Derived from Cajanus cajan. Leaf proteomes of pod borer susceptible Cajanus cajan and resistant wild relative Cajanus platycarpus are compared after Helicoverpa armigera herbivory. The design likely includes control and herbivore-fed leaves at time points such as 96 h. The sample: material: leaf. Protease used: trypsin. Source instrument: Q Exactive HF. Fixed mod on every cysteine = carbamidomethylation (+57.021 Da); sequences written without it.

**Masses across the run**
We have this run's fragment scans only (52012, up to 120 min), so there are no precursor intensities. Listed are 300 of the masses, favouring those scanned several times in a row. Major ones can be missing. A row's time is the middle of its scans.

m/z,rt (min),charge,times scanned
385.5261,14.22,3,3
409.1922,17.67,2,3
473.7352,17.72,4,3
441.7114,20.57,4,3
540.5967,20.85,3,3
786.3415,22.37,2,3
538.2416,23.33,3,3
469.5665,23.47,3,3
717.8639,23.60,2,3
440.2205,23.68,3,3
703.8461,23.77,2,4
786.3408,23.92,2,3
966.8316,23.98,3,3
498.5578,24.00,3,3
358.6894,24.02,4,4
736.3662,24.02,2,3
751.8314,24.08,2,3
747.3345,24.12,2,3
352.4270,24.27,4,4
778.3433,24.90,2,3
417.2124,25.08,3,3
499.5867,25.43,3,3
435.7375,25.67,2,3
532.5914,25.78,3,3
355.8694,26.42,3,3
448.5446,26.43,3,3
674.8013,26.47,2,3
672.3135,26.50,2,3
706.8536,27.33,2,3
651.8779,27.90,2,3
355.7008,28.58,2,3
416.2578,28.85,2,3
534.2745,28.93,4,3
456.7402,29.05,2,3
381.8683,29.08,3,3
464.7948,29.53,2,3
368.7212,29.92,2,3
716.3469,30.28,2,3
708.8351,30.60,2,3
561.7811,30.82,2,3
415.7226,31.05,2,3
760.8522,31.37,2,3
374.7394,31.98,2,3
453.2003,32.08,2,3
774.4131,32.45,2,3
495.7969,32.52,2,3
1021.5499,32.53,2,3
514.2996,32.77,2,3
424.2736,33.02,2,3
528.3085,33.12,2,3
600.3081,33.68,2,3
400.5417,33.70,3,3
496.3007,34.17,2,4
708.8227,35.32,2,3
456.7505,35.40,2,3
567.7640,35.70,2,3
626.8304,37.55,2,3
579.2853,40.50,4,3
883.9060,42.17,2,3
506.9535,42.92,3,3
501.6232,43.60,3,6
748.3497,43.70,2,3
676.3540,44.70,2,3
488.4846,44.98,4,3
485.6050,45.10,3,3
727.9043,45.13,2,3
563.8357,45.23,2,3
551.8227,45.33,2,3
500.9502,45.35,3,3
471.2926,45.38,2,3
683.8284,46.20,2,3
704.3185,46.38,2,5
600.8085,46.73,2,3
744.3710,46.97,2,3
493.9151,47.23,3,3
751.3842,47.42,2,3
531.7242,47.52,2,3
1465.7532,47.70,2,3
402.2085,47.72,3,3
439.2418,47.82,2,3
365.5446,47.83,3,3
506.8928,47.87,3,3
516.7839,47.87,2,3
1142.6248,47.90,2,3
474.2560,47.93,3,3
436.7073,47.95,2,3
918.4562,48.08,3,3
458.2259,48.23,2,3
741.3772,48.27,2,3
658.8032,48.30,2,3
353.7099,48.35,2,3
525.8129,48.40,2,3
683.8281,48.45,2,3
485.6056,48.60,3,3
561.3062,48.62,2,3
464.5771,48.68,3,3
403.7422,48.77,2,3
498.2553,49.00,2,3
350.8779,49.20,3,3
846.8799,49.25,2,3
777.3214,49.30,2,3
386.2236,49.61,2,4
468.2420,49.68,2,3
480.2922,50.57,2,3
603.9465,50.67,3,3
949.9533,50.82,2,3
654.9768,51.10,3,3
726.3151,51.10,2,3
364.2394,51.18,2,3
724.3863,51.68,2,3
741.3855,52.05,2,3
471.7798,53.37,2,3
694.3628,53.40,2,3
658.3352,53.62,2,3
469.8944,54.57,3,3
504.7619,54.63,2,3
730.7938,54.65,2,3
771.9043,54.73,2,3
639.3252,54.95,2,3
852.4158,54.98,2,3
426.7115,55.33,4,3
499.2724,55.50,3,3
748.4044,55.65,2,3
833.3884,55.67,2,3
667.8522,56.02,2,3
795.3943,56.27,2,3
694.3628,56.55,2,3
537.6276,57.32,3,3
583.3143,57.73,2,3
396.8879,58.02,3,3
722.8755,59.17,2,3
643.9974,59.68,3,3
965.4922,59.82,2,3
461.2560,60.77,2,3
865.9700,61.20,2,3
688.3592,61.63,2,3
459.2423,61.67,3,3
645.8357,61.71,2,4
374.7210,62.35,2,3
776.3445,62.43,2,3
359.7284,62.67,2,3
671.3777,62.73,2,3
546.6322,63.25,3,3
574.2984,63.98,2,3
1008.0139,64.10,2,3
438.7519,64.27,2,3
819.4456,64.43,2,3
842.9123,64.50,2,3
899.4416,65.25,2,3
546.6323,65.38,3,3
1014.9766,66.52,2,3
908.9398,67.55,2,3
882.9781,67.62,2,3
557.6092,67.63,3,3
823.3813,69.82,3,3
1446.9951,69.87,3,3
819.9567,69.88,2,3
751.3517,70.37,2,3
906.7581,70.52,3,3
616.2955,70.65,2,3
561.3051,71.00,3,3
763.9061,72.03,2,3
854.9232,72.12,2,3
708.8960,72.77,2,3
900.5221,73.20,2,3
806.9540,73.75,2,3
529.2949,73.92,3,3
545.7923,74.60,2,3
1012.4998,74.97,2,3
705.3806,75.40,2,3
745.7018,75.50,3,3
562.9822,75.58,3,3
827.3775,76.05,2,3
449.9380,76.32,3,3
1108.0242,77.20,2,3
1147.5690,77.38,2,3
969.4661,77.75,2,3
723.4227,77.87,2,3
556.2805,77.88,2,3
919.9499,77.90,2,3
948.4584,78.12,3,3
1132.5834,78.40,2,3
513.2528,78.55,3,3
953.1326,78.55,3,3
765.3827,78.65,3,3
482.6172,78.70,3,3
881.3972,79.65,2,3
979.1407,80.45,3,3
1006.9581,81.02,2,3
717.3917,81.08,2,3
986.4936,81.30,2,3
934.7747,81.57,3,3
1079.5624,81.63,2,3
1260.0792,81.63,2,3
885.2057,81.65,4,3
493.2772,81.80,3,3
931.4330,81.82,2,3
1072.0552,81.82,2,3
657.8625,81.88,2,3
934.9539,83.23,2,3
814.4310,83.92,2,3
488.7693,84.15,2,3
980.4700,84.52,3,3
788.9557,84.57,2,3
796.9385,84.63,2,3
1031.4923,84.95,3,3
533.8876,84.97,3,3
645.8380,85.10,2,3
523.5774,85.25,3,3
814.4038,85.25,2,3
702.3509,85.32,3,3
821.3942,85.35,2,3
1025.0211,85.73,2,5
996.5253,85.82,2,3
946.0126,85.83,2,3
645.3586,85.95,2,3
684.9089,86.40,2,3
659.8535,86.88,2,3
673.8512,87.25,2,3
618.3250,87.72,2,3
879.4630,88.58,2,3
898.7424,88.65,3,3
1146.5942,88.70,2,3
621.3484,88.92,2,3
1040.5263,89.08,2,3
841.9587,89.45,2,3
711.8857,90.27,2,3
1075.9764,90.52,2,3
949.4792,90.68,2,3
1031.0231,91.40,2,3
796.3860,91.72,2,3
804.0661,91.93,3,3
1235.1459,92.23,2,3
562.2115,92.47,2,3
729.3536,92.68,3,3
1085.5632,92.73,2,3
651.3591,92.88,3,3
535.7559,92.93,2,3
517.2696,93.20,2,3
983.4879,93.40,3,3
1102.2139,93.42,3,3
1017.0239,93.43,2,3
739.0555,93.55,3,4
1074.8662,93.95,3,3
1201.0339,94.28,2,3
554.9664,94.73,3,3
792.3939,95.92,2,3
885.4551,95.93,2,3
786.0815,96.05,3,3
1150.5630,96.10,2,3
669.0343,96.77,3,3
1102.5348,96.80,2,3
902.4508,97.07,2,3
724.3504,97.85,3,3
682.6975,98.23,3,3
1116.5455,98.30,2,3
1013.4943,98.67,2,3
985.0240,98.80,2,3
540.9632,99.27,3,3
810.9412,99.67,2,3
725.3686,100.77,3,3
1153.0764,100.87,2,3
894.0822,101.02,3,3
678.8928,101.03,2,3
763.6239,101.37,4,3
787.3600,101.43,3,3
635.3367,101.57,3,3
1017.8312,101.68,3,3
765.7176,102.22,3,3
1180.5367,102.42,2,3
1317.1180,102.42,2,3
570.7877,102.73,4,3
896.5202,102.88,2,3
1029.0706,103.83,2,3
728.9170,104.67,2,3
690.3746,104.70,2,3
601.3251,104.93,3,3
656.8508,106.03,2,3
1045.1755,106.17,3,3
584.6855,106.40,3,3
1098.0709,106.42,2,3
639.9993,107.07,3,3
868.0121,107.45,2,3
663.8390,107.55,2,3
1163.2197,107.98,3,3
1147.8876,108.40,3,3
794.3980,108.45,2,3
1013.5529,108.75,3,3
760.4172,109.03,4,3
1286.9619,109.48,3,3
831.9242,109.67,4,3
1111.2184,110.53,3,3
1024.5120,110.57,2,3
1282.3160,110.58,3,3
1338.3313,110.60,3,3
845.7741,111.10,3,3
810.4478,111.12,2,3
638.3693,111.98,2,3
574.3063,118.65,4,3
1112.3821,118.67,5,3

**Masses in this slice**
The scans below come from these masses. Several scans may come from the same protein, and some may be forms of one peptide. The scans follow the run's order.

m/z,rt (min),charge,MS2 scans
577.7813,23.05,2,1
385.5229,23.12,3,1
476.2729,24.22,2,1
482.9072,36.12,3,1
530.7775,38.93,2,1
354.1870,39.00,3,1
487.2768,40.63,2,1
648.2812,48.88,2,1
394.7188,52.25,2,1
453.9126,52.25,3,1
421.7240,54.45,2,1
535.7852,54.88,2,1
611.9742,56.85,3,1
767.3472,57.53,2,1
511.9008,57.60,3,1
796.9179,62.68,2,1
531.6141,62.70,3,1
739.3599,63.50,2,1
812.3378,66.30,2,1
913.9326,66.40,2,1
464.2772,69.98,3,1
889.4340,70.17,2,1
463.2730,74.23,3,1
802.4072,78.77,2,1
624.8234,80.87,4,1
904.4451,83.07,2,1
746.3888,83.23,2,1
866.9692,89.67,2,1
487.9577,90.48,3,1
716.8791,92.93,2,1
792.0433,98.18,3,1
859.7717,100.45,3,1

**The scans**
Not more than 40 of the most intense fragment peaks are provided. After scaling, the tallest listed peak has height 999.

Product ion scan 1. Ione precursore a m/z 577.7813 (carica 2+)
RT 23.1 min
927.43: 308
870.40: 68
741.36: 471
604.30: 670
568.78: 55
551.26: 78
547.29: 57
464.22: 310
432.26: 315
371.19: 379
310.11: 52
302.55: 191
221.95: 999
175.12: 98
Suggested sequence: GGLGEHGDAVSR [0.99]
From: DnaJ isogeny subfamily C member 13 (KK1_001884, A0A151SLN6)
Peak identities: {"y6": 604.30, "y7": 741.36, "y7++": 371.19, "y4": 432.26, "y9++": 464.22, "y9": 927.43, "y1": 175.12, "b6": 551.26, "y8": 870.40, "y5": 547.29, "precursor-H2O++": 568.78, "int HGD": 310.11}

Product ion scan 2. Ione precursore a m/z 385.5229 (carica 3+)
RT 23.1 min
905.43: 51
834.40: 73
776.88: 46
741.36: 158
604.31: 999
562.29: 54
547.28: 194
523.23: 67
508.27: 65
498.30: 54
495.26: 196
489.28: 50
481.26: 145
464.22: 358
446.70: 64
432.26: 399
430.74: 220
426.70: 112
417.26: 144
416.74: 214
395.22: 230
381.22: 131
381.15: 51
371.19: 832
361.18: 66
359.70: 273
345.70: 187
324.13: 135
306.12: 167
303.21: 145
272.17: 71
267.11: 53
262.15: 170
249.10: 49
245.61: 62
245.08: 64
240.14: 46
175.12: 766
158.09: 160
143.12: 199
The same neutral mass as scan 1, at another charge and at about the same time. Recurring here: scan 1's y1, y4, y5, y6, y7, y7++ and y9++.
Suggested sequence: GGLGEHGDAVSR [0.99]
From: DnaJ isogeny subfamily C member 13 (KK1_001884, A0A151SLN6)
Peak identities: {"y6": 604.31, "y7++": 371.19, "y1": 175.12, "y4": 432.26, "y9++": 464.22, "y5": 547.28, "y2": 262.15, "int GEH-H2O": 306.12, "y1-NH3": 158.09, "y7": 741.36, "int GEH": 324.13, "y8-H2O++": 426.70, "int EH": 267.11, "int GEHG": 381.15, "int EH-H2O": 249.10}
Looks chimeric with: IFKDEASEEKGER (4+, m/z 385.19): y3 361.18, y4 489.28, y7 834.40, y8 905.43

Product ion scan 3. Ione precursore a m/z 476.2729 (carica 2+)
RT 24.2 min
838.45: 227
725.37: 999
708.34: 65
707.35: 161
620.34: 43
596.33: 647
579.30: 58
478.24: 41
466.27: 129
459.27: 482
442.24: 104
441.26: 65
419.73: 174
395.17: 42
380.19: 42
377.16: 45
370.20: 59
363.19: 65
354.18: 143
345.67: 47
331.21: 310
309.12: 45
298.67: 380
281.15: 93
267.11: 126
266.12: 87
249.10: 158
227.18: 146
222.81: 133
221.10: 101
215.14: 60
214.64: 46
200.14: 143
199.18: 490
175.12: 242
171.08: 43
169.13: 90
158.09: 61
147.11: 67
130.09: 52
Suggested sequence: LLEHQGVR [0.99]
From: a variant or close relative of Glycosyltransferase (KK1_037317, A0A151RFK2)
Peak identities: {"y6": 725.37, "y5": 596.33, "a2": 199.18, "y4": 459.27, "y5++": 298.67, "y3": 331.21, "y1": 175.12, "y7": 838.45, "y7++": 419.73, "y6-H2O": 707.35, "int EH-H2O": 249.10, "b2": 227.18, "y6-H2O++": 354.18, "int EH": 267.11, "y4-NH3": 442.24, "int HQ": 266.12, "y4-H2O": 441.26, "y6-NH3": 708.34, "y6++": 363.19, "y1-NH3": 158.09, "y5-NH3": 579.30, "int EHQ-H2O": 377.16, "int LEH": 380.19, "int EHQ": 395.17}

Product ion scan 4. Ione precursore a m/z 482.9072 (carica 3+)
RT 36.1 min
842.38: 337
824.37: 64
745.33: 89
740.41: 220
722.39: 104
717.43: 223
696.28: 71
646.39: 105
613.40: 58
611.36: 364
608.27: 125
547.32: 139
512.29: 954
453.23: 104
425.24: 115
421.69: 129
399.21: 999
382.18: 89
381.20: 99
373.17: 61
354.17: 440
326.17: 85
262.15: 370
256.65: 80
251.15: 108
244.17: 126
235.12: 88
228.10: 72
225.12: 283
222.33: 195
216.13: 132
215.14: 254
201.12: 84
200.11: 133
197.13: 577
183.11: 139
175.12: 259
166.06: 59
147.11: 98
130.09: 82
Suggested sequence: ELFSKPHTDNMK [0.90]
From: Protein SIEVE ELEMENT OCCLUSION B (KK1_000957, A0A151SIZ4)
Peak identities: {"y7": 842.38, "b2-H2O": 225.12, "a2": 215.14, "y7++": 421.69, "y5": 608.27, "y1": 147.11, "y6": 745.33, "y1-NH3": 130.09, "y7-H2O": 824.37, "y6++": 373.17}

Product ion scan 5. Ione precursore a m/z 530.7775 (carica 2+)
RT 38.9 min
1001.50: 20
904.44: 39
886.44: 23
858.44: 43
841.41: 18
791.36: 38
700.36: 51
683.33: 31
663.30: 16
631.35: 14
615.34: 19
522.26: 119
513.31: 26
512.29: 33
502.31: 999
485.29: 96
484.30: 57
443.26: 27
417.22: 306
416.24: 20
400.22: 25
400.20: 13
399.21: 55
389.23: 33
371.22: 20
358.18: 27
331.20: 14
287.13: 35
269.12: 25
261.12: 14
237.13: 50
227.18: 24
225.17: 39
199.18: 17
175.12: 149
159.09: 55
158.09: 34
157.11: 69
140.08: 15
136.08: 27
Suggested sequence: RIQNMGWR [0.99]
From: Photosystem II stability/assembly factor (KK1_022022, A0A151TMX0)
Peak identities: {"y1": 175.12, "precursor-NH3++": 522.26, "y1-H2O": 157.11, "a4": 484.30, "imm(W)": 159.09, "b6": 700.36, "a7": 858.44, "y7": 904.44, "y6": 791.36, "y1-NH3": 158.09, "b4": 512.29, "b6-NH3": 683.33, "b7": 886.44, "y5": 663.30}

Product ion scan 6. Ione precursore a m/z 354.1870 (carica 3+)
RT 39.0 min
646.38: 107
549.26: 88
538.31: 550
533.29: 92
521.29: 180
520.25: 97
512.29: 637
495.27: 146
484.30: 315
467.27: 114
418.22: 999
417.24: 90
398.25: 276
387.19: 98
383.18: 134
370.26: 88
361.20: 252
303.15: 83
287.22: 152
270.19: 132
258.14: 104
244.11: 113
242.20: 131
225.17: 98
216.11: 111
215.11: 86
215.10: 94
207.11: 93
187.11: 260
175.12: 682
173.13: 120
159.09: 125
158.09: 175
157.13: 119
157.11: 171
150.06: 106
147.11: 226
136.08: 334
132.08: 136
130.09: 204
Suggested sequence: RIQNMGWR [0.99]
From: Photosystem II stability/assembly factor (KK1_022022, A0A151TMX0)
Peak identities: {"y3": 418.22, "y1": 175.12, "b4": 512.29, "a4": 484.30, "b3": 398.25, "y2": 361.20, "y1-NH3": 158.09, "y1-H2O": 157.11, "b4-NH3": 495.27, "b2": 270.19, "a2": 242.20, "imm(W)": 159.09, "int GW": 244.11, "int GW-CO": 216.11, "a3": 370.26, "y4": 549.26}

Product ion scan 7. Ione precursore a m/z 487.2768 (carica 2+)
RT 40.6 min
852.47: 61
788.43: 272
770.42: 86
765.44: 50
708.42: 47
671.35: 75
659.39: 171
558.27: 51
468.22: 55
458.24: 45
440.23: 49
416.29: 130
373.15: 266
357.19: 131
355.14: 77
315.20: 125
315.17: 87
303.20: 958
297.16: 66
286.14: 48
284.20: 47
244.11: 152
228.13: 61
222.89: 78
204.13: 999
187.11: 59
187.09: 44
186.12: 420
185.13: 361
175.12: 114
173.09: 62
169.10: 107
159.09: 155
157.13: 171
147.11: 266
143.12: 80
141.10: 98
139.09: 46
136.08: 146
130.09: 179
Suggested sequence: GKEGWIVGK [0.99]
From: Photosystem II stability/assembly factor (KK1_022022, A0A151TMX0)
Peak identities: {"y2": 204.13, "y3": 303.20, "b2": 186.12, "y7": 788.43, "int EGW": 373.15, "y1": 147.11, "y1-NH3": 130.09, "y6": 659.39, "imm(W)": 159.09, "int GW": 244.11, "int GWI": 357.19, "y4": 416.29, "b2-NH3": 169.10, "b3": 315.17, "b7": 770.42, "int EGW-H2O": 355.14, "b6": 671.35, "b3-H2O": 297.16, "y2-NH3": 187.11, "b5": 558.27}

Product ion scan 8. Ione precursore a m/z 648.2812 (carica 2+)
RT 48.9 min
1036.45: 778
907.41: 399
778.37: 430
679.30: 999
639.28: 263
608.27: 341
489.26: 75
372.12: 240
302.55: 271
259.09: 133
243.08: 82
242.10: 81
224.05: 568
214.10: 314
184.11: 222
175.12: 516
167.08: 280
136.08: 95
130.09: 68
Suggested sequence: QMEEVACCLR [0.99]
From: Glycosyltransferase (KK1_037317, A0A151RFK2)
Peak identities: {"y5": 679.30, "y8": 1036.45, "y1": 175.12, "y6": 778.37, "y7": 907.41, "y4": 608.27, "precursor-H2O++": 639.28, "b3-NH3": 372.12, "int EE": 259.09, "b2-NH3": 243.08, "b2-H2O": 242.10}

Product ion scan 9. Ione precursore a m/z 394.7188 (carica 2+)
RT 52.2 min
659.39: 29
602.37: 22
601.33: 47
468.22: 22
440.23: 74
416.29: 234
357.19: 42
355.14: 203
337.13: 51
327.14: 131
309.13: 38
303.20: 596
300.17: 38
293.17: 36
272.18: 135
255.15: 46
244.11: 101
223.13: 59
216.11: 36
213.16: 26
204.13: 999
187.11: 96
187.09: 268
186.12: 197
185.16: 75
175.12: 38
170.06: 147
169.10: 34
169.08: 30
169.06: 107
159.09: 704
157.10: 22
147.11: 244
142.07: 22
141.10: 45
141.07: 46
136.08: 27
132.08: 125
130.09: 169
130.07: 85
Against scan 7, the neutral mass is about 185.12 Da lighter. The peaks in common include that scan's y1, y2, y3, y4 and y6.
Suggested sequence: EGWIVGK [0.99]
From: Photosystem II stability/assembly factor (KK1_022022, A0A151TMX0)
Peak identities: {"y2": 204.13, "imm(W)": 159.09, "y3": 303.20, "y1": 147.11, "y4": 416.29, "b3-H2O": 355.14, "y2-H2O": 186.12, "y1-NH3": 130.09, "int WI-CO": 272.18, "b2-H2O": 169.06, "int GW": 244.11, "y2-NH3": 187.11, "int IV-CO": 185.16, "int GWI": 357.19, "int WI": 300.17, "int GW-CO": 216.11, "y5-NH3++": 293.17, "y6": 659.39, "int IV": 213.16, "y5": 602.37, "int VG": 157.10, "b4-H2O": 468.22}

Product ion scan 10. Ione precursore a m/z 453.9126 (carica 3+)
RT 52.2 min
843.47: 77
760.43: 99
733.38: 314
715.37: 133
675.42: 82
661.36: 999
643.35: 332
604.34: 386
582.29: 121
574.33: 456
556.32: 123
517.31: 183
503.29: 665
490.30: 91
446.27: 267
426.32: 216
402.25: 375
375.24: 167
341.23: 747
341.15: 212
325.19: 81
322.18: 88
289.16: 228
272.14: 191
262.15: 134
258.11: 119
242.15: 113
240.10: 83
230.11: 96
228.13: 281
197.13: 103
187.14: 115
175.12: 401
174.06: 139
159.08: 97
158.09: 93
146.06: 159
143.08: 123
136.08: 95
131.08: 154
Suggested sequence: AAVQETVSATLNR [0.99]
From: Photosystem II stability/assembly factor (KK1_022022, A0A151TMX0)
Peak identities: {"y6": 661.36, "y4": 503.29, "y5": 574.33, "y1": 175.12, "y3": 402.25, "y6-H2O": 643.35, "int VQ": 228.13, "y2": 289.16, "y2-NH3": 272.14, "int SA-CO": 131.08, "b2": 143.08, "y5-H2O": 556.32, "b6-H2O": 582.29, "int QE": 258.11, "b3": 242.15, "y7": 760.43, "int SA": 159.08, "int QE-CO": 230.11, "y1-NH3": 158.09, "y6-H2O++": 322.18, "int QE-H2O": 240.10, "y8-H2O": 843.47}

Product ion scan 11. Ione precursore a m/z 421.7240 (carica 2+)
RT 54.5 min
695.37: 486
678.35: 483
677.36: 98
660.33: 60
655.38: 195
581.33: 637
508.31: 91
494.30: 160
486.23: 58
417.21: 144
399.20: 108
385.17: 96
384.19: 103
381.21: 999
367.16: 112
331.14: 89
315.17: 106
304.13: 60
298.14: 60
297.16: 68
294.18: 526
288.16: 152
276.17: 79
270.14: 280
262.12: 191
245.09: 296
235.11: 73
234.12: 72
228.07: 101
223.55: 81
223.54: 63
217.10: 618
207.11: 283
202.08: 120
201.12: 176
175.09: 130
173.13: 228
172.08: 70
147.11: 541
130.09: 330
Suggested sequence: FNSISFK [0.99]
From: Photosystem II stability/assembly factor (KK1_022022, A0A151TMX0)
Peak identities: {"y3": 381.21, "y5": 581.33, "int SF-H2O": 217.10, "y1": 147.11, "y2": 294.18, "y6": 695.37, "y6-NH3": 678.35, "y1-NH3": 130.09, "b2-NH3": 245.09, "int SF-CO": 207.11, "int SIS-H2O": 270.14, "int SI-CO": 173.13, "b2": 262.12, "int SI": 201.12, "y4": 494.30, "int SIS": 288.16, "int NS": 202.08, "int NSI": 315.17, "y6-H2O": 677.36, "b3-H2O": 331.14, "y2-H2O": 276.17, "int SF": 235.11, "a2": 234.12, "int NSI-H2O": 297.16}

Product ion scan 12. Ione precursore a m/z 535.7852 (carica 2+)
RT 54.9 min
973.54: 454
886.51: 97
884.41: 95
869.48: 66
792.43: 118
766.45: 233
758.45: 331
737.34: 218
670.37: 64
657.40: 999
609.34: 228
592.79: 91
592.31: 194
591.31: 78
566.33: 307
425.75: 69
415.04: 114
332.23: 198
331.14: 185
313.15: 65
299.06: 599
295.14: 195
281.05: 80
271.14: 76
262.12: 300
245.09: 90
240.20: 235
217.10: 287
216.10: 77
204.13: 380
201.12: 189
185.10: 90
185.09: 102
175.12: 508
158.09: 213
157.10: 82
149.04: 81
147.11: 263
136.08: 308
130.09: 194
Suggested sequence: FNSISFK(+43.01)GK [0.40]
From: Photosystem II stability/assembly factor (KK1_022022, A0A151TMX0), if the peptide is right
Peak identities: {"y2": 204.13, "b2": 262.12, "y1": 147.11, "y5": 609.34, "y1-NH3": 130.09, "y5-NH3": 592.31, "b3-H2O": 331.14, "y7-NH3": 792.43, "b2-NH3": 245.09}

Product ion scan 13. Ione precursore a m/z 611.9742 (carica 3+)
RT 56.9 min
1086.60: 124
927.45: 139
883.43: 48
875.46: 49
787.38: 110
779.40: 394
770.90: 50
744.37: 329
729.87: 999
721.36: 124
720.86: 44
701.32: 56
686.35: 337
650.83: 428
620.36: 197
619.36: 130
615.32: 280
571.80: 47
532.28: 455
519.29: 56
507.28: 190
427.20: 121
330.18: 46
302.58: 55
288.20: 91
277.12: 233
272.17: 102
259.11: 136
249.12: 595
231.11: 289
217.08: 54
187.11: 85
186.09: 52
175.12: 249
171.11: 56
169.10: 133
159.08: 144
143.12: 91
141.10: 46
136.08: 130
Suggested sequence: EFVSAASELRPDSGVNR [0.99]
From: IST1 isogeny (KK1_034018, A0A151RPL4)
Peak identities: {"y14++": 729.87, "a2": 249.12, "y5": 532.28, "y12++": 650.83, "y15++": 779.40, "y13++": 686.35, "y7": 744.37, "y11++": 615.32, "y1": 175.12, "b2": 277.12, "y9++": 507.28, "int SA": 159.08, "b2-H2O": 259.11, "int VS-H2O": 169.10, "y14-NH3++": 721.36, "int VS": 187.11, "int SE": 217.08, "y8-NH3": 883.43, "y10++": 571.80, "y14-H2O++": 720.86}

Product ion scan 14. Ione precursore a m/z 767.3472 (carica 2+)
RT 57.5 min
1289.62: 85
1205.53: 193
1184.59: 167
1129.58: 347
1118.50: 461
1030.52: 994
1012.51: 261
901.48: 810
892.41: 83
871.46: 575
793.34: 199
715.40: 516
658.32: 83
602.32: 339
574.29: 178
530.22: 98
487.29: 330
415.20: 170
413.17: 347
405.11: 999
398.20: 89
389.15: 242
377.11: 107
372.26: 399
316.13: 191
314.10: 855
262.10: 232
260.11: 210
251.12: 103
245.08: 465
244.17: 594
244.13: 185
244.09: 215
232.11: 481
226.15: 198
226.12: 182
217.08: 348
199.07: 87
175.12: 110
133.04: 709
Suggested sequence: DECVEWLDDKPK [0.99]
From: Glycosyltransferase (KK1_037317, A0A151RFK2)
Peak identities: {"b3": 405.11, "y8": 1030.52, "y7": 901.48, "imm(C(cam))": 133.04, "y2": 244.17, "y6": 715.40, "int CV-CO": 232.11, "b2": 245.08, "y3": 372.26, "a2": 217.08, "y9": 1129.58, "y5": 602.32, "y4": 487.29, "y8-H2O": 1012.51, "int ECV": 389.15, "int CV": 260.11, "y2-H2O": 226.15, "int EW": 316.13, "int DK": 244.13, "int VEW": 415.20, "a3": 377.11, "int WLDD": 530.22, "y10": 1289.62}

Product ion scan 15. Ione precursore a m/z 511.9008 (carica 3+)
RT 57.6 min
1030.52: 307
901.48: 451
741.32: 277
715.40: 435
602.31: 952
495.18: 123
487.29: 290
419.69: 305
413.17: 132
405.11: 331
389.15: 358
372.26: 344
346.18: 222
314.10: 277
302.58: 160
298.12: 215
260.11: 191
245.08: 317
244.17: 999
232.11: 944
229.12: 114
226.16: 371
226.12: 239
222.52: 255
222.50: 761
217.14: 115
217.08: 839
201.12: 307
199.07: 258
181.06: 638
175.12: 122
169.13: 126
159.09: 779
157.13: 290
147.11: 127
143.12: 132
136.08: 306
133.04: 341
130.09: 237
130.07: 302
The same neutral mass as scan 14, at another charge and at about the same time. The peaks in common include scan 14's b3, y2, y3, y4, y5, y6, y7 and y8.
Suggested sequence: DECVEWLDDKPK [0.99]
From: Glycosyltransferase (KK1_037317, A0A151RFK2)
Peak identities: {"y2": 244.17, "y5": 602.31, "int CV-CO": 232.11, "a2": 217.08, "imm(W)": 159.09, "y7": 901.48, "y6": 715.40, "y2-H2O": 226.16, "int ECV": 389.15, "y3": 372.26, "imm(C(cam))": 133.04, "b3": 405.11, "b2": 245.08, "int VE-CO": 201.12, "y8": 1030.52, "y4": 487.29, "y1-NH3": 130.09, "int CV": 260.11, "y1": 147.11, "int VE": 229.12}

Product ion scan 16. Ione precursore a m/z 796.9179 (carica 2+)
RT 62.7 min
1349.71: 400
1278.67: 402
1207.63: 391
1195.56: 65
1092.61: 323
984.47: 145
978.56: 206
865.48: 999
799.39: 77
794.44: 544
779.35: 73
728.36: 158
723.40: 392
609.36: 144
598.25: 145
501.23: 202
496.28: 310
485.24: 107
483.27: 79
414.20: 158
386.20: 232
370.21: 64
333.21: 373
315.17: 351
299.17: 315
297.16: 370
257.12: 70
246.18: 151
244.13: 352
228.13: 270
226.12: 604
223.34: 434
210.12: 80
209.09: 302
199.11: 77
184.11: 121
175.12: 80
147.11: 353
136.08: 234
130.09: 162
Suggested sequence: DKAADNIAANLYSVK [0.99]
From: Photosystem II stability/assembly factor (KK1_022022, A0A151TMX0)
Peak identities: {"y8": 865.48, "b2-H2O": 226.12, "y7": 794.44, "y12": 1278.67, "y13": 1349.71, "y6": 723.40, "y11": 1207.63, "y3": 333.21, "b3-H2O": 297.16, "y1": 147.11, "b2": 244.13, "b3": 315.17, "y10": 1092.61, "int NIA": 299.17, "y4": 496.28, "int NI": 228.13, "imm(Y)": 136.08, "b4": 386.20, "y9": 978.56, "b5": 501.23, "y1-NH3": 130.09, "b7": 728.36, "int ADNI": 414.20, "y2": 246.18, "b10": 984.47, "b6-NH3": 598.25, "y5": 609.36, "b8": 799.39, "int AAN": 257.12, "int NIAA": 370.21}

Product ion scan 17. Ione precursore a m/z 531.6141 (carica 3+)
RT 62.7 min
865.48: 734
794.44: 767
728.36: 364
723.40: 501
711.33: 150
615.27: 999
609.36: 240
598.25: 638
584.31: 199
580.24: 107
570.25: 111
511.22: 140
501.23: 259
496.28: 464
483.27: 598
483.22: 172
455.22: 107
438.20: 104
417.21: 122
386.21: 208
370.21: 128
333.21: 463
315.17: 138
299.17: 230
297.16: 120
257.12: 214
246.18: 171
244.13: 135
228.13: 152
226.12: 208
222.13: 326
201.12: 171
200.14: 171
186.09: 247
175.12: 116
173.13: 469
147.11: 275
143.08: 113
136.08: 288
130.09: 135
Same neutral mass as scan 16, in a different charge state and at about the same time. Shared peaks include scan 16's y1, y2, y3, y4, y5, y6, y7 and y8.
Suggested sequence: DKAADNIAANLYSVK [0.99]
From: Photosystem II stability/assembly factor (KK1_022022, A0A151TMX0)
Peak identities: {"b6": 615.27, "y7": 794.44, "y8": 865.48, "b6-NH3": 598.25, "y6": 723.40, "y4": 496.28, "y3": 333.21, "b7": 728.36, "imm(Y)": 136.08, "y1": 147.11, "b5": 501.23, "int AN": 186.09, "y5": 609.36, "int NIA": 299.17, "int AAN": 257.12, "b2-H2O": 226.12, "b4": 386.21, "b5-H2O": 483.22, "y2": 246.18, "int KA": 200.14, "int NI": 228.13, "b7-NH3": 711.33, "b3": 315.17, "b2": 244.13, "y1-NH3": 130.09, "int NIAA": 370.21, "b3-H2O": 297.16, "int AA": 143.08}

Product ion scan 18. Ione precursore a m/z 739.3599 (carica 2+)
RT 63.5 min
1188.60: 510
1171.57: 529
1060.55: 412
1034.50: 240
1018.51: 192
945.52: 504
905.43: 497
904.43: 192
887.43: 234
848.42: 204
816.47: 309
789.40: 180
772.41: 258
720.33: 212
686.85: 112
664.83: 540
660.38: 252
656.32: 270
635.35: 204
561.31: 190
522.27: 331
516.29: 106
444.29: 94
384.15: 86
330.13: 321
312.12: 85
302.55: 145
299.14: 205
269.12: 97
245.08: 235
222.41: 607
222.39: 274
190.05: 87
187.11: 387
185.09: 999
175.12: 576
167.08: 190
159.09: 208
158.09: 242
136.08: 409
Suggested sequence: EEALWKEETWR isolated at M+1 [0.99]
From: Protein SIEVE ELEMENT OCCLUSION B (KK1_000957, A0A151SIZ4)
Peak identities: {"y1": 175.12, "b3": 330.13, "y1-NH3": 158.09, "y7": 1034.50, "y5": 720.33, "imm(W)": 159.09, "y6": 848.42, "b3-H2O": 312.12}

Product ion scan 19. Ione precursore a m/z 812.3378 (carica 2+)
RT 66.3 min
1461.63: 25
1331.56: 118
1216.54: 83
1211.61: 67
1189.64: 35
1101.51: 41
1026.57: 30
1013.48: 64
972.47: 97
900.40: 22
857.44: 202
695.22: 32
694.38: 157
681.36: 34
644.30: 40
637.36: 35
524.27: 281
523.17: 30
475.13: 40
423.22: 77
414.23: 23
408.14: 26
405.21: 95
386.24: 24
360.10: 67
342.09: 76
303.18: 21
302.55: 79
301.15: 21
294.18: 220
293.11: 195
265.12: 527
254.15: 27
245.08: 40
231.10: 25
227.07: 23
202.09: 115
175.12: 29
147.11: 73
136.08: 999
Suggested sequence: YEDDEDYGITQ(+0.98)FK [0.99]
From: Glycosyltransferase (KK1_037317, A0A151RFK2)
Peak identities: {"imm(Y)": 136.08, "a2": 265.12, "y4": 524.27, "y2": 294.18, "y7": 857.44, "b2": 293.11, "y6": 694.38, "y11": 1331.56, "y8": 972.47, "y3-H2O": 405.21, "y10": 1216.54, "y3": 423.22, "int EDD-H2O": 342.09, "y1": 147.11, "int EDD": 360.10, "y9": 1101.51, "int DDED": 475.13, "int ED": 245.08, "y5": 637.36, "b4": 523.17, "b3": 408.14, "int TQ(+0.98)": 231.10, "int ED-H2O": 227.07}

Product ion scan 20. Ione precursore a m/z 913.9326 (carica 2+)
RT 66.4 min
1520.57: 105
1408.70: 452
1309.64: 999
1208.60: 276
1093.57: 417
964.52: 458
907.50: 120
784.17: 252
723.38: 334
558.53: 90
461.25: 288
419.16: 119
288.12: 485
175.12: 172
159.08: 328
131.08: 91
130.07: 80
Suggested sequence: SAEMVTDEGAIYVTANR [0.99]
From: Photosystem II stability/assembly factor (KK1_022022, A0A151TMX0)
Peak identities: {"y12": 1309.64, "b3": 288.12, "y9": 964.52, "y13": 1408.70, "y10": 1093.57, "y6": 723.38, "b2": 159.08, "y4": 461.25, "y11": 1208.60, "y1": 175.12, "y8": 907.50, "b4": 419.16, "a2": 131.08}

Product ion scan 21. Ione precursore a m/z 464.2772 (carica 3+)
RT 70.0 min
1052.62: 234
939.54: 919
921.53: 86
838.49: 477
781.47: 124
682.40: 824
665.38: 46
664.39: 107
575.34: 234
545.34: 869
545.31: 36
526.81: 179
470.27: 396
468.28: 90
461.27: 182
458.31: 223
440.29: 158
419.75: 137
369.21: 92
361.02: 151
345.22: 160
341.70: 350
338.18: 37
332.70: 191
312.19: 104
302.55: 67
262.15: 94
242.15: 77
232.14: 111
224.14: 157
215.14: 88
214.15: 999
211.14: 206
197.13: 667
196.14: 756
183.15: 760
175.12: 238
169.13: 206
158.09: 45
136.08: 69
Suggested sequence: QIPLTGVHSIIGR [0.99]
From: superoxide dismutase (KK1_016625, A0A151T4Z7)
Peak identities: {"a2": 214.15, "y9": 939.54, "y5": 545.34, "y6": 682.40, "int IP-CO": 183.15, "int LT-H2O": 197.13, "y8": 838.49, "y9++": 470.27, "y6++": 341.70, "y1": 175.12, "y10": 1052.62, "y11++": 575.34, "y4": 458.31, "int IP": 211.14, "y6-H2O++": 332.70, "y9-H2O++": 461.27, "y10++": 526.81, "y3": 345.22, "b2-H2O": 224.14, "y8++": 419.75, "y7": 781.47, "y2": 232.14, "y6-H2O": 664.39, "int PLT": 312.19, "int PLTG": 369.21, "int PLTGV": 468.28, "int LT": 215.14, "y9-H2O": 921.53, "b2": 242.15, "y6-NH3": 665.38, "y1-NH3": 158.09, "int HSI": 338.18}

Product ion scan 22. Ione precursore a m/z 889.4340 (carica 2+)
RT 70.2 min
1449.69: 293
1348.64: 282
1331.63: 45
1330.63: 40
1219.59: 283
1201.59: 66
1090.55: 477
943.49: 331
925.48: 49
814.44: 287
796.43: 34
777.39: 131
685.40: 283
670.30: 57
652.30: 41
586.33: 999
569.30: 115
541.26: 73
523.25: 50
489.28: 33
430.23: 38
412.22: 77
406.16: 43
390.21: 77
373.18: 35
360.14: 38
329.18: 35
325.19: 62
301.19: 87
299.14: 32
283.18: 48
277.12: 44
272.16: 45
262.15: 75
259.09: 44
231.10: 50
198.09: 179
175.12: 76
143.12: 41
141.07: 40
Suggested sequence: GTGLTEEFEEVPVQSR [0.99]
From: Photosystem II stability/assembly factor (KK1_022022, A0A151TMX0)
Peak identities: {"y5": 586.33, "y9": 1090.55, "y8": 943.49, "y12": 1449.69, "y7": 814.44, "y6": 685.40, "y10": 1219.59, "y11": 1348.64, "b3-H2O": 198.09, "y5-NH3": 569.30, "a4": 301.19, "b5-H2O": 412.22, "y3": 390.21, "y1": 175.12, "y2": 262.15, "b6-H2O": 541.26, "y10-H2O": 1201.59, "int PVQ": 325.19, "b7-H2O": 670.30, "int TE": 231.10, "y8-H2O": 925.48, "int TGL": 272.16, "y11-H2O isotope": 1331.63, "int EF": 277.12, "int EE": 259.09, "int EEF": 406.16, "b2-H2O": 141.07, "y11-H2O": 1330.63, "b5": 430.23, "int TEE": 360.14, "y3-NH3": 373.18, "b4": 329.18, "y7-H2O": 796.43, "y4": 489.28}

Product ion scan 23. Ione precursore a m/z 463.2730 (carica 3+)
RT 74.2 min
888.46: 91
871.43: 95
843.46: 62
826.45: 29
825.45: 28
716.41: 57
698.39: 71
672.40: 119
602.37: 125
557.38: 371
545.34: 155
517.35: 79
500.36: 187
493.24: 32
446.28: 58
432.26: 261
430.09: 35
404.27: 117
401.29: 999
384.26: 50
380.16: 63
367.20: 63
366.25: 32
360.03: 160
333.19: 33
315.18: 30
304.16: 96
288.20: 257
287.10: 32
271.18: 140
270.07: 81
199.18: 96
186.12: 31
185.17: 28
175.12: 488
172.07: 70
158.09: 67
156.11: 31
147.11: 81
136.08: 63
Suggested sequence: KGFVLGNDGVLLR [0.99]
From: Photosystem II stability/assembly factor (KK1_022022, A0A151TMX0)
Peak identities: {"y3": 401.29, "y1": 175.12, "y5": 557.38, "b4": 432.26, "y2": 288.20, "y4": 500.36, "b5": 545.34, "y2-NH3": 271.18, "b6": 602.37, "y6": 672.40, "a4": 404.27, "int GFV": 304.16, "b9-NH3": 871.43, "b9": 888.46, "a5": 517.35, "int GN": 172.07, "y1-NH3": 158.09, "b7": 716.41, "y3-NH3": 384.26, "b3": 333.19, "int GND": 287.10, "b2": 186.12, "b3-H2O": 315.18, "y8-NH3": 826.45, "y8-H2O": 825.45}

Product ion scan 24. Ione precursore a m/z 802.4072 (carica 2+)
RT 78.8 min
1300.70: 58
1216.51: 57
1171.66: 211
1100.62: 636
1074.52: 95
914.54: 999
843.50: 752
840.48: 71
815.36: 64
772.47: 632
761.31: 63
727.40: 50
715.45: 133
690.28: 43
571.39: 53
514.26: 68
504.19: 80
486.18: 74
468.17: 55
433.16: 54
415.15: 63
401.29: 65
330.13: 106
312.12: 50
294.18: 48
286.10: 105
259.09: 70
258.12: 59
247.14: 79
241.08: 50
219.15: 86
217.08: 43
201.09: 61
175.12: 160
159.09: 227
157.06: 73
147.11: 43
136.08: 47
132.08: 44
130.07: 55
Suggested sequence: SSEEAWAAGGSGILLR [0.99]
From: Photosystem II stability/assembly factor (KK1_022022, A0A151TMX0)
Peak identities: {"y10": 914.54, "y9": 843.50, "y11": 1100.62, "y8": 772.47, "imm(W)": 159.09, "y12": 1171.66, "y1": 175.12, "y7": 715.45, "int EEA": 330.13, "b3-H2O": 286.10, "b5": 504.19, "b5-H2O": 486.18, "b2-H2O": 157.06, "int EE": 259.09, "y3": 401.29, "b4-H2O": 415.15, "b7": 761.31, "int EA": 201.09, "int AW": 258.12, "y13": 1300.70, "b4": 433.16, "y5": 571.39, "int EEA-H2O": 312.12, "int EE-H2O": 241.08, "int SE": 217.08, "b6": 690.28}

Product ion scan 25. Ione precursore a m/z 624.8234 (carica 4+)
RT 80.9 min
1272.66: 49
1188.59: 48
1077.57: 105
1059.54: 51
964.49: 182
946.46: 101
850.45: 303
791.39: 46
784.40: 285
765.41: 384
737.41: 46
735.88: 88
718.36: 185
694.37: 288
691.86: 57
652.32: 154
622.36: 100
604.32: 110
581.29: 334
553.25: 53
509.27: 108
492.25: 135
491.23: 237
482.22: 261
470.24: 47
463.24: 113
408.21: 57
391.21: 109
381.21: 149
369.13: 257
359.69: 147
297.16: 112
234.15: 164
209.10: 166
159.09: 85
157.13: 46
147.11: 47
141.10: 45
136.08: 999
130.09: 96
Suggested sequence: AHCLVLAYPAQGHINPMIQFSK isolated at M+1 [0.99]
From: Glycosyltransferase (KK1_037317, A0A151RFK2)
Peak identities: {"imm(Y)": 136.08, "b7": 765.41, "b5": 581.29, "y7": 850.45, "b6": 694.37, "y14++": 784.40, "b4": 482.22, "b3": 369.13, "y8": 964.49, "b2": 209.10, "y2": 234.15, "y3": 381.21, "y4-NH3": 492.25, "int PAQ": 297.16, "int PAQGHI": 604.32, "y4": 509.27, "y9": 1077.57, "y5": 622.36, "y1-NH3": 130.09, "y13++": 735.88, "int PMIQ": 470.24, "y1": 147.11, "a7": 737.41}

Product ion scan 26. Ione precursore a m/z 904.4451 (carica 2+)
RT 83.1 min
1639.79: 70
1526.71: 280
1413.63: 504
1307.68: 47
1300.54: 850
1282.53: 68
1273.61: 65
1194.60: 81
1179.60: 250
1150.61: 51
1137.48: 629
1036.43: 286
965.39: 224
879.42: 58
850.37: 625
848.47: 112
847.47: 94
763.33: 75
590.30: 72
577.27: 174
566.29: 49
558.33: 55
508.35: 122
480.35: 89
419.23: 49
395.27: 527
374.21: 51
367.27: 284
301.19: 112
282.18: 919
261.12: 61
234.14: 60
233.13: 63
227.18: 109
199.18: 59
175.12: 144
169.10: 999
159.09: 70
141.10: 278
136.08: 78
Suggested sequence: PAILLYTADSGESWER [0.99]
From: Photosystem II stability/assembly factor (KK1_022022, A0A151TMX0)
Peak identities: {"b2": 169.10, "b3": 282.18, "y11": 1300.54, "y10": 1137.48, "y7": 850.37, "b4": 395.27, "y12": 1413.63, "y9": 1036.43, "a4": 367.27, "y13": 1526.71, "a2": 141.10, "y8": 965.39, "y4": 577.27, "y1": 175.12, "b5": 508.35, "int IL": 227.18, "a5": 480.35, "imm(Y)": 136.08, "y6": 763.33, "y14": 1639.79, "imm(W)": 159.09, "y11-H2O": 1282.53, "int IL-CO": 199.18}

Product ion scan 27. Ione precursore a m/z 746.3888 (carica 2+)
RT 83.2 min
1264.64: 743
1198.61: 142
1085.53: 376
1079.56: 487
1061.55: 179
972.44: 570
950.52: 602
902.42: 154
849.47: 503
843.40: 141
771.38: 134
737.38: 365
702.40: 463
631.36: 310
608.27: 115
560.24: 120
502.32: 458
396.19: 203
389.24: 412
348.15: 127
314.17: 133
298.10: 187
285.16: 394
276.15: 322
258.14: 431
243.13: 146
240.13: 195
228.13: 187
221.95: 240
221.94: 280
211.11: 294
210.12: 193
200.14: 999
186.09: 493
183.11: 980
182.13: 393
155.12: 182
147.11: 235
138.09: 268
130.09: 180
Suggested sequence: QVGQETFAELLEK [0.99]
From: Glycosyltransferase (KK1_037317, A0A151RFK2)
Peak identities: {"a2": 200.14, "y11": 1264.64, "y8": 950.52, "b9-H2O": 972.44, "y7": 849.47, "int GQ": 186.09, "y9": 1079.56, "y6": 702.40, "y4": 502.32, "y2-H2O": 258.14, "y3": 389.24, "b3": 285.16, "b10-H2O": 1085.53, "precursor-H2O++": 737.38, "y2": 276.15, "y5": 631.36, "b2-NH3": 211.11, "y1": 147.11, "b4-NH3": 396.19, "b2-H2O": 210.12, "b2": 228.13, "y1-NH3": 130.09, "y9-H2O": 1061.55, "int EL": 243.13, "b11-H2O": 1198.61, "b8-H2O": 843.40, "int AEL": 314.17, "int FAE": 348.15}

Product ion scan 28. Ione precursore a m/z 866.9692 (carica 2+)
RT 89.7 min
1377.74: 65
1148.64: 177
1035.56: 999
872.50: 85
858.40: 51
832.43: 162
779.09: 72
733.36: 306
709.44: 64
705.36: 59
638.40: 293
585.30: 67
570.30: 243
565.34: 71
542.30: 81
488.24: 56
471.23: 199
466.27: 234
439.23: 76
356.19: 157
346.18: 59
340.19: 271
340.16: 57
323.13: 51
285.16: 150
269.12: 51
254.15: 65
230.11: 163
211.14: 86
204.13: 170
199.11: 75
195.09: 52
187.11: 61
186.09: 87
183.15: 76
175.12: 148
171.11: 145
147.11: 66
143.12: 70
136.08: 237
Suggested sequence: VANATQIPLEMVYVGK [0.99]
From: Protein SIEVE ELEMENT OCCLUSION B (KK1_000957, A0A151SIZ4)
Peak identities: {"y9": 1035.56, "int PLEMVY": 733.36, "int PLE": 340.19, "int PLEMV": 570.30, "imm(Y)": 136.08, "y4": 466.27, "int PLEM": 471.23, "y10": 1148.64, "y2": 204.13, "int TQ": 230.11, "b4": 356.19, "b3": 285.16, "b2": 171.11, "int AN": 186.09, "int IP": 211.14, "b5-H2O": 439.23, "int IP-CO": 183.15, "y5": 565.34, "a2": 143.12, "b6": 585.30, "y1": 147.11, "y12": 1377.74, "y2-NH3": 187.11}

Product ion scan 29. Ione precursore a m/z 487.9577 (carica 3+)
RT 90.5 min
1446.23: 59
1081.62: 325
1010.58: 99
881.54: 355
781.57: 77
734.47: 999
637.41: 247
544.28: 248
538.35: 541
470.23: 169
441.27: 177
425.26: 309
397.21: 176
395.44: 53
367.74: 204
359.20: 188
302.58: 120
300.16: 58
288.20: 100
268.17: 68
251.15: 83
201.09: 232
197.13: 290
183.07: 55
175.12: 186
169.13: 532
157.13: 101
Suggested sequence: LAPVAEFPVLHLR [0.99]
From: DnaJ isogeny subfamily C member 13 (KK1_001884, A0A151SLN6)
Peak identities: {"y6": 734.47, "y4": 538.35, "int PV-CO": 169.13, "y7": 881.54, "y9": 1081.62, "y3": 425.26, "int PV": 197.13, "int PVAEF": 544.28, "y5": 637.41, "int AE": 201.09, "y6++": 367.74, "y1": 175.12, "y7++": 441.27, "int PVAE": 397.21, "a2": 157.13, "y2": 288.20, "y8": 1010.58, "int LH": 251.15, "int APV": 268.17, "int VAE": 300.16}

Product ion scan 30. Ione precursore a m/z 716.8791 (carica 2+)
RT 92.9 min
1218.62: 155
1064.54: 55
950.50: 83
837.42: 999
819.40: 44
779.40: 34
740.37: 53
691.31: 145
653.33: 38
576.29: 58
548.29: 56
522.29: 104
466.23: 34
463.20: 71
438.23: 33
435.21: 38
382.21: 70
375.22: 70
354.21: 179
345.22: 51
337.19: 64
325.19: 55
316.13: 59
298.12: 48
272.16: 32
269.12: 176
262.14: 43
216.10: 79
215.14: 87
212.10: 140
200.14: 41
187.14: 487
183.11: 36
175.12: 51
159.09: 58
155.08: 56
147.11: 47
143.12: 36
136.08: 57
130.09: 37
Suggested sequence: TIGPNIPSMFLDK [0.99]
From: Glycosyltransferase (KK1_037317, A0A151RFK2)
Peak identities: {"y7": 837.42, "a2": 187.14, "int GPN": 269.12, "y11": 1218.62, "int PSMFLD": 691.31, "int PN": 212.10, "y4": 522.29, "b2": 215.14, "y8": 950.50, "int PSMF": 463.20, "y3": 375.22, "int IGPN": 382.21, "int PSM": 316.13, "int PSMFL": 576.29, "int GP": 155.08, "int PNI": 325.19, "y9": 1064.54, "y6": 740.37, "int PSM-H2O": 298.12, "y1": 147.11, "y7-H2O": 819.40, "y2": 262.14, "y5": 653.33, "y1-NH3": 130.09, "b5-NH3": 466.23, "b3": 272.16}

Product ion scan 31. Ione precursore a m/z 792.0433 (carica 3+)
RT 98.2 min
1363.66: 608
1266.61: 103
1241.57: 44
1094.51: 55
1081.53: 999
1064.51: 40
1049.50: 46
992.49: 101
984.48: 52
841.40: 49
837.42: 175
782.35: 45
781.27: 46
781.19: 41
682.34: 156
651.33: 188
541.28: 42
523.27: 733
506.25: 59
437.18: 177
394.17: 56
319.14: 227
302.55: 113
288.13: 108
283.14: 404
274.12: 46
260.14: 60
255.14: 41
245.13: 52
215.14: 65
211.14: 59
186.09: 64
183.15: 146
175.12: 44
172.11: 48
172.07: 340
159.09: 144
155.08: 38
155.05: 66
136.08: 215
Suggested sequence: GNFYLTWEPGQPFWQPHNR [0.99]
From: Photosystem II stability/assembly factor (KK1_022022, A0A151TMX0)
Peak identities: {"y8": 1081.53, "y4": 523.27, "y11": 1363.66, "int PGQ": 283.14, "b2": 172.07, "b3": 319.14, "imm(Y)": 136.08, "y5": 651.33, "y6": 837.42, "y11++": 682.34, "imm(W)": 159.09, "int TW": 288.13, "y10": 1266.61, "b2-NH3": 155.05, "int LT": 215.14, "int GQ": 186.09, "int TW-CO": 260.14, "y4-NH3": 506.25, "y7": 984.48, "int PF": 245.13, "y1": 175.12, "y8++": 541.28, "y8-NH3": 1064.51, "int PG": 155.08}

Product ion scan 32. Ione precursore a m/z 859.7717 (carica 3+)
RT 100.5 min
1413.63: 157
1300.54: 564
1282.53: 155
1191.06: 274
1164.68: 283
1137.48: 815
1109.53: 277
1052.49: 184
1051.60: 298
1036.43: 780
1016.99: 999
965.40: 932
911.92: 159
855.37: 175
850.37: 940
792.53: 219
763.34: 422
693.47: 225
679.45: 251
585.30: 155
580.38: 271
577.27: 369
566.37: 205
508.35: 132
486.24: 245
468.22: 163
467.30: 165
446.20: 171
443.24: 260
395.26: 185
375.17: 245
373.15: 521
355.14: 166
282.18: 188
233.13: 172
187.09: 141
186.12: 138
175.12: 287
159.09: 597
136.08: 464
Compared with scan 26, this peptide measures about 769.42 Da heavier. Recurring here: that scan's y4, y6, y7, y8, y9, y10, y11 and y12. Shifted by that mass: scan 26's b3 to 1051.60 (b10 here), b4 to 1164.68 (b11 here).
Suggested sequence: EGWIVGKPAILLYTADSGESWER [0.99]
From: Photosystem II stability/assembly factor (KK1_022022, A0A151TMX0)
Peak identities: {"y7": 850.37, "y8": 965.40, "y10": 1137.48, "y9": 1036.43, "imm(W)": 159.09, "y11": 1300.54, "b3": 373.15, "imm(Y)": 136.08, "y6": 763.34, "y4": 577.27, "b10": 1051.60, "y1": 175.12, "b11": 1164.68, "b4": 486.24, "int PAI": 282.18, "int PAIL": 395.26, "b3-H2O": 355.14, "b4-H2O": 468.22, "y12": 1413.63, "b5": 585.30, "y11-H2O": 1282.53, "int GK": 186.12, "int PAILL": 508.35}

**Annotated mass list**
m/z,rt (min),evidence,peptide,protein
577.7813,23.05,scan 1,GGLGEHGDAVSR,DnaJ isogeny subfamily C member 13 (A0A151SLN6)
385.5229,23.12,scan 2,GGLGEHGDAVSR,DnaJ isogeny subfamily C member 13 (A0A151SLN6)
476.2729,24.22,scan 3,LLEHQGVR,a variant or close relative of Glycosyltransferase (A0A151RFK2)
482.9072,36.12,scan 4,ELFSKPHTDNMK,Protein SIEVE ELEMENT OCCLUSION B (A0A151SIZ4)
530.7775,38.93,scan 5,RIQNMGWR,Photosystem II stability/assembly factor (A0A151TMX0)
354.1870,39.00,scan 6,RIQNMGWR,Photosystem II stability/assembly factor (A0A151TMX0)
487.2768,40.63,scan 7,GKEGWIVGK,Photosystem II stability/assembly factor (A0A151TMX0)
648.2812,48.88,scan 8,QMEEVACCLR,Glycosyltransferase (A0A151RFK2)
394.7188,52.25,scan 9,EGWIVGK,Photosystem II stability/assembly factor (A0A151TMX0)
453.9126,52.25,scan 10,AAVQETVSATLNR,Photosystem II stability/assembly factor (A0A151TMX0)
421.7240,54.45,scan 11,FNSISFK,Photosystem II stability/assembly factor (A0A151TMX0)
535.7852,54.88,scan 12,FNSISFK(+43.01)GK (only a guess),"Photosystem II stability/assembly factor (A0A151TMX0), if the peptide is right"
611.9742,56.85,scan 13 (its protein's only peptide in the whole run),EFVSAASELRPDSGVNR,IST1 isogeny (A0A151RPL4) (rests on one peptide)
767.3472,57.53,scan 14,DECVEWLDDKPK,Glycosyltransferase (A0A151RFK2)
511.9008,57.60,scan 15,DECVEWLDDKPK,Glycosyltransferase (A0A151RFK2)
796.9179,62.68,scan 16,DKAADNIAANLYSVK,Photosystem II stability/assembly factor (A0A151TMX0)
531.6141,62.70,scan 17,DKAADNIAANLYSVK,Photosystem II stability/assembly factor (A0A151TMX0)
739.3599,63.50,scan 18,EEALWKEETWR isolated at M+1,Protein SIEVE ELEMENT OCCLUSION B (A0A151SIZ4)
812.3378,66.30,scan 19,YEDDEDYGITQ(+0.98)FK,Glycosyltransferase (A0A151RFK2)
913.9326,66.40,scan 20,SAEMVTDEGAIYVTANR,Photosystem II stability/assembly factor (A0A151TMX0)
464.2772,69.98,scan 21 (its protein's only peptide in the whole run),QIPLTGVHSIIGR,superoxide dismutase (A0A151T4Z7) (rests on one peptide)
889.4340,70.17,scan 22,GTGLTEEFEEVPVQSR,Photosystem II stability/assembly factor (A0A151TMX0)
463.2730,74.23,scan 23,KGFVLGNDGVLLR,Photosystem II stability/assembly factor (A0A151TMX0)
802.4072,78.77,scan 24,SSEEAWAAGGSGILLR,Photosystem II stability/assembly factor (A0A151TMX0)
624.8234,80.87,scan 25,AHCLVLAYPAQGHINPMIQFSK isolated at M+1,Glycosyltransferase (A0A151RFK2)
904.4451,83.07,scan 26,PAILLYTADSGESWER,Photosystem II stability/assembly factor (A0A151TMX0)
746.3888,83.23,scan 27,QVGQETFAELLEK,Glycosyltransferase (A0A151RFK2)
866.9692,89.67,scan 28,VANATQIPLEMVYVGK,Protein SIEVE ELEMENT OCCLUSION B (A0A151SIZ4)
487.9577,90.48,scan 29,LAPVAEFPVLHLR,DnaJ isogeny subfamily C member 13 (A0A151SLN6)
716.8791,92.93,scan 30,TIGPNIPSMFLDK,Glycosyltransferase (A0A151RFK2)
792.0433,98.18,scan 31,GNFYLTWEPGQPFWQPHNR,Photosystem II stability/assembly factor (A0A151TMX0)
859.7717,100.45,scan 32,EGWIVGKPAILLYTADSGESWER,Photosystem II stability/assembly factor (A0A151TMX0)

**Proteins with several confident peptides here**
- Scans 1, 2 and 29: 2 peptides of DnaJ isogeny subfamily C member 13 (KK1_001884, A0A151SLN6). These scans cover residues 122-134 and 292-303 of its 835 residues.
- Scans 3, 8, 14, 15, 19, 25, 27 and 30: 7 peptides of Glycosyltransferase (KK1_037317, A0A151RFK2) or of its close relatives.
- Scans 4, 18 and 28: 3 peptides of Protein SIEVE ELEMENT OCCLUSION B (KK1_000957, A0A151SIZ4). These scans cover residues 296-307, 469-479 and 522-537 of its 718 residues.
- Scans 5, 6, 7, 9, 10, 11, 16, 17, 20, 22, 23, 24, 26, 31 and 32: 13 peptides of Photosystem II stability/assembly factor (KK1_022022, A0A151TMX0). These scans cover residues 137-168, 190-206, 212-224, 258-276, 281-288, 307-322, 333-348, 359-373 and 379-391 of its 394 residues. Scan 12 may belong here too.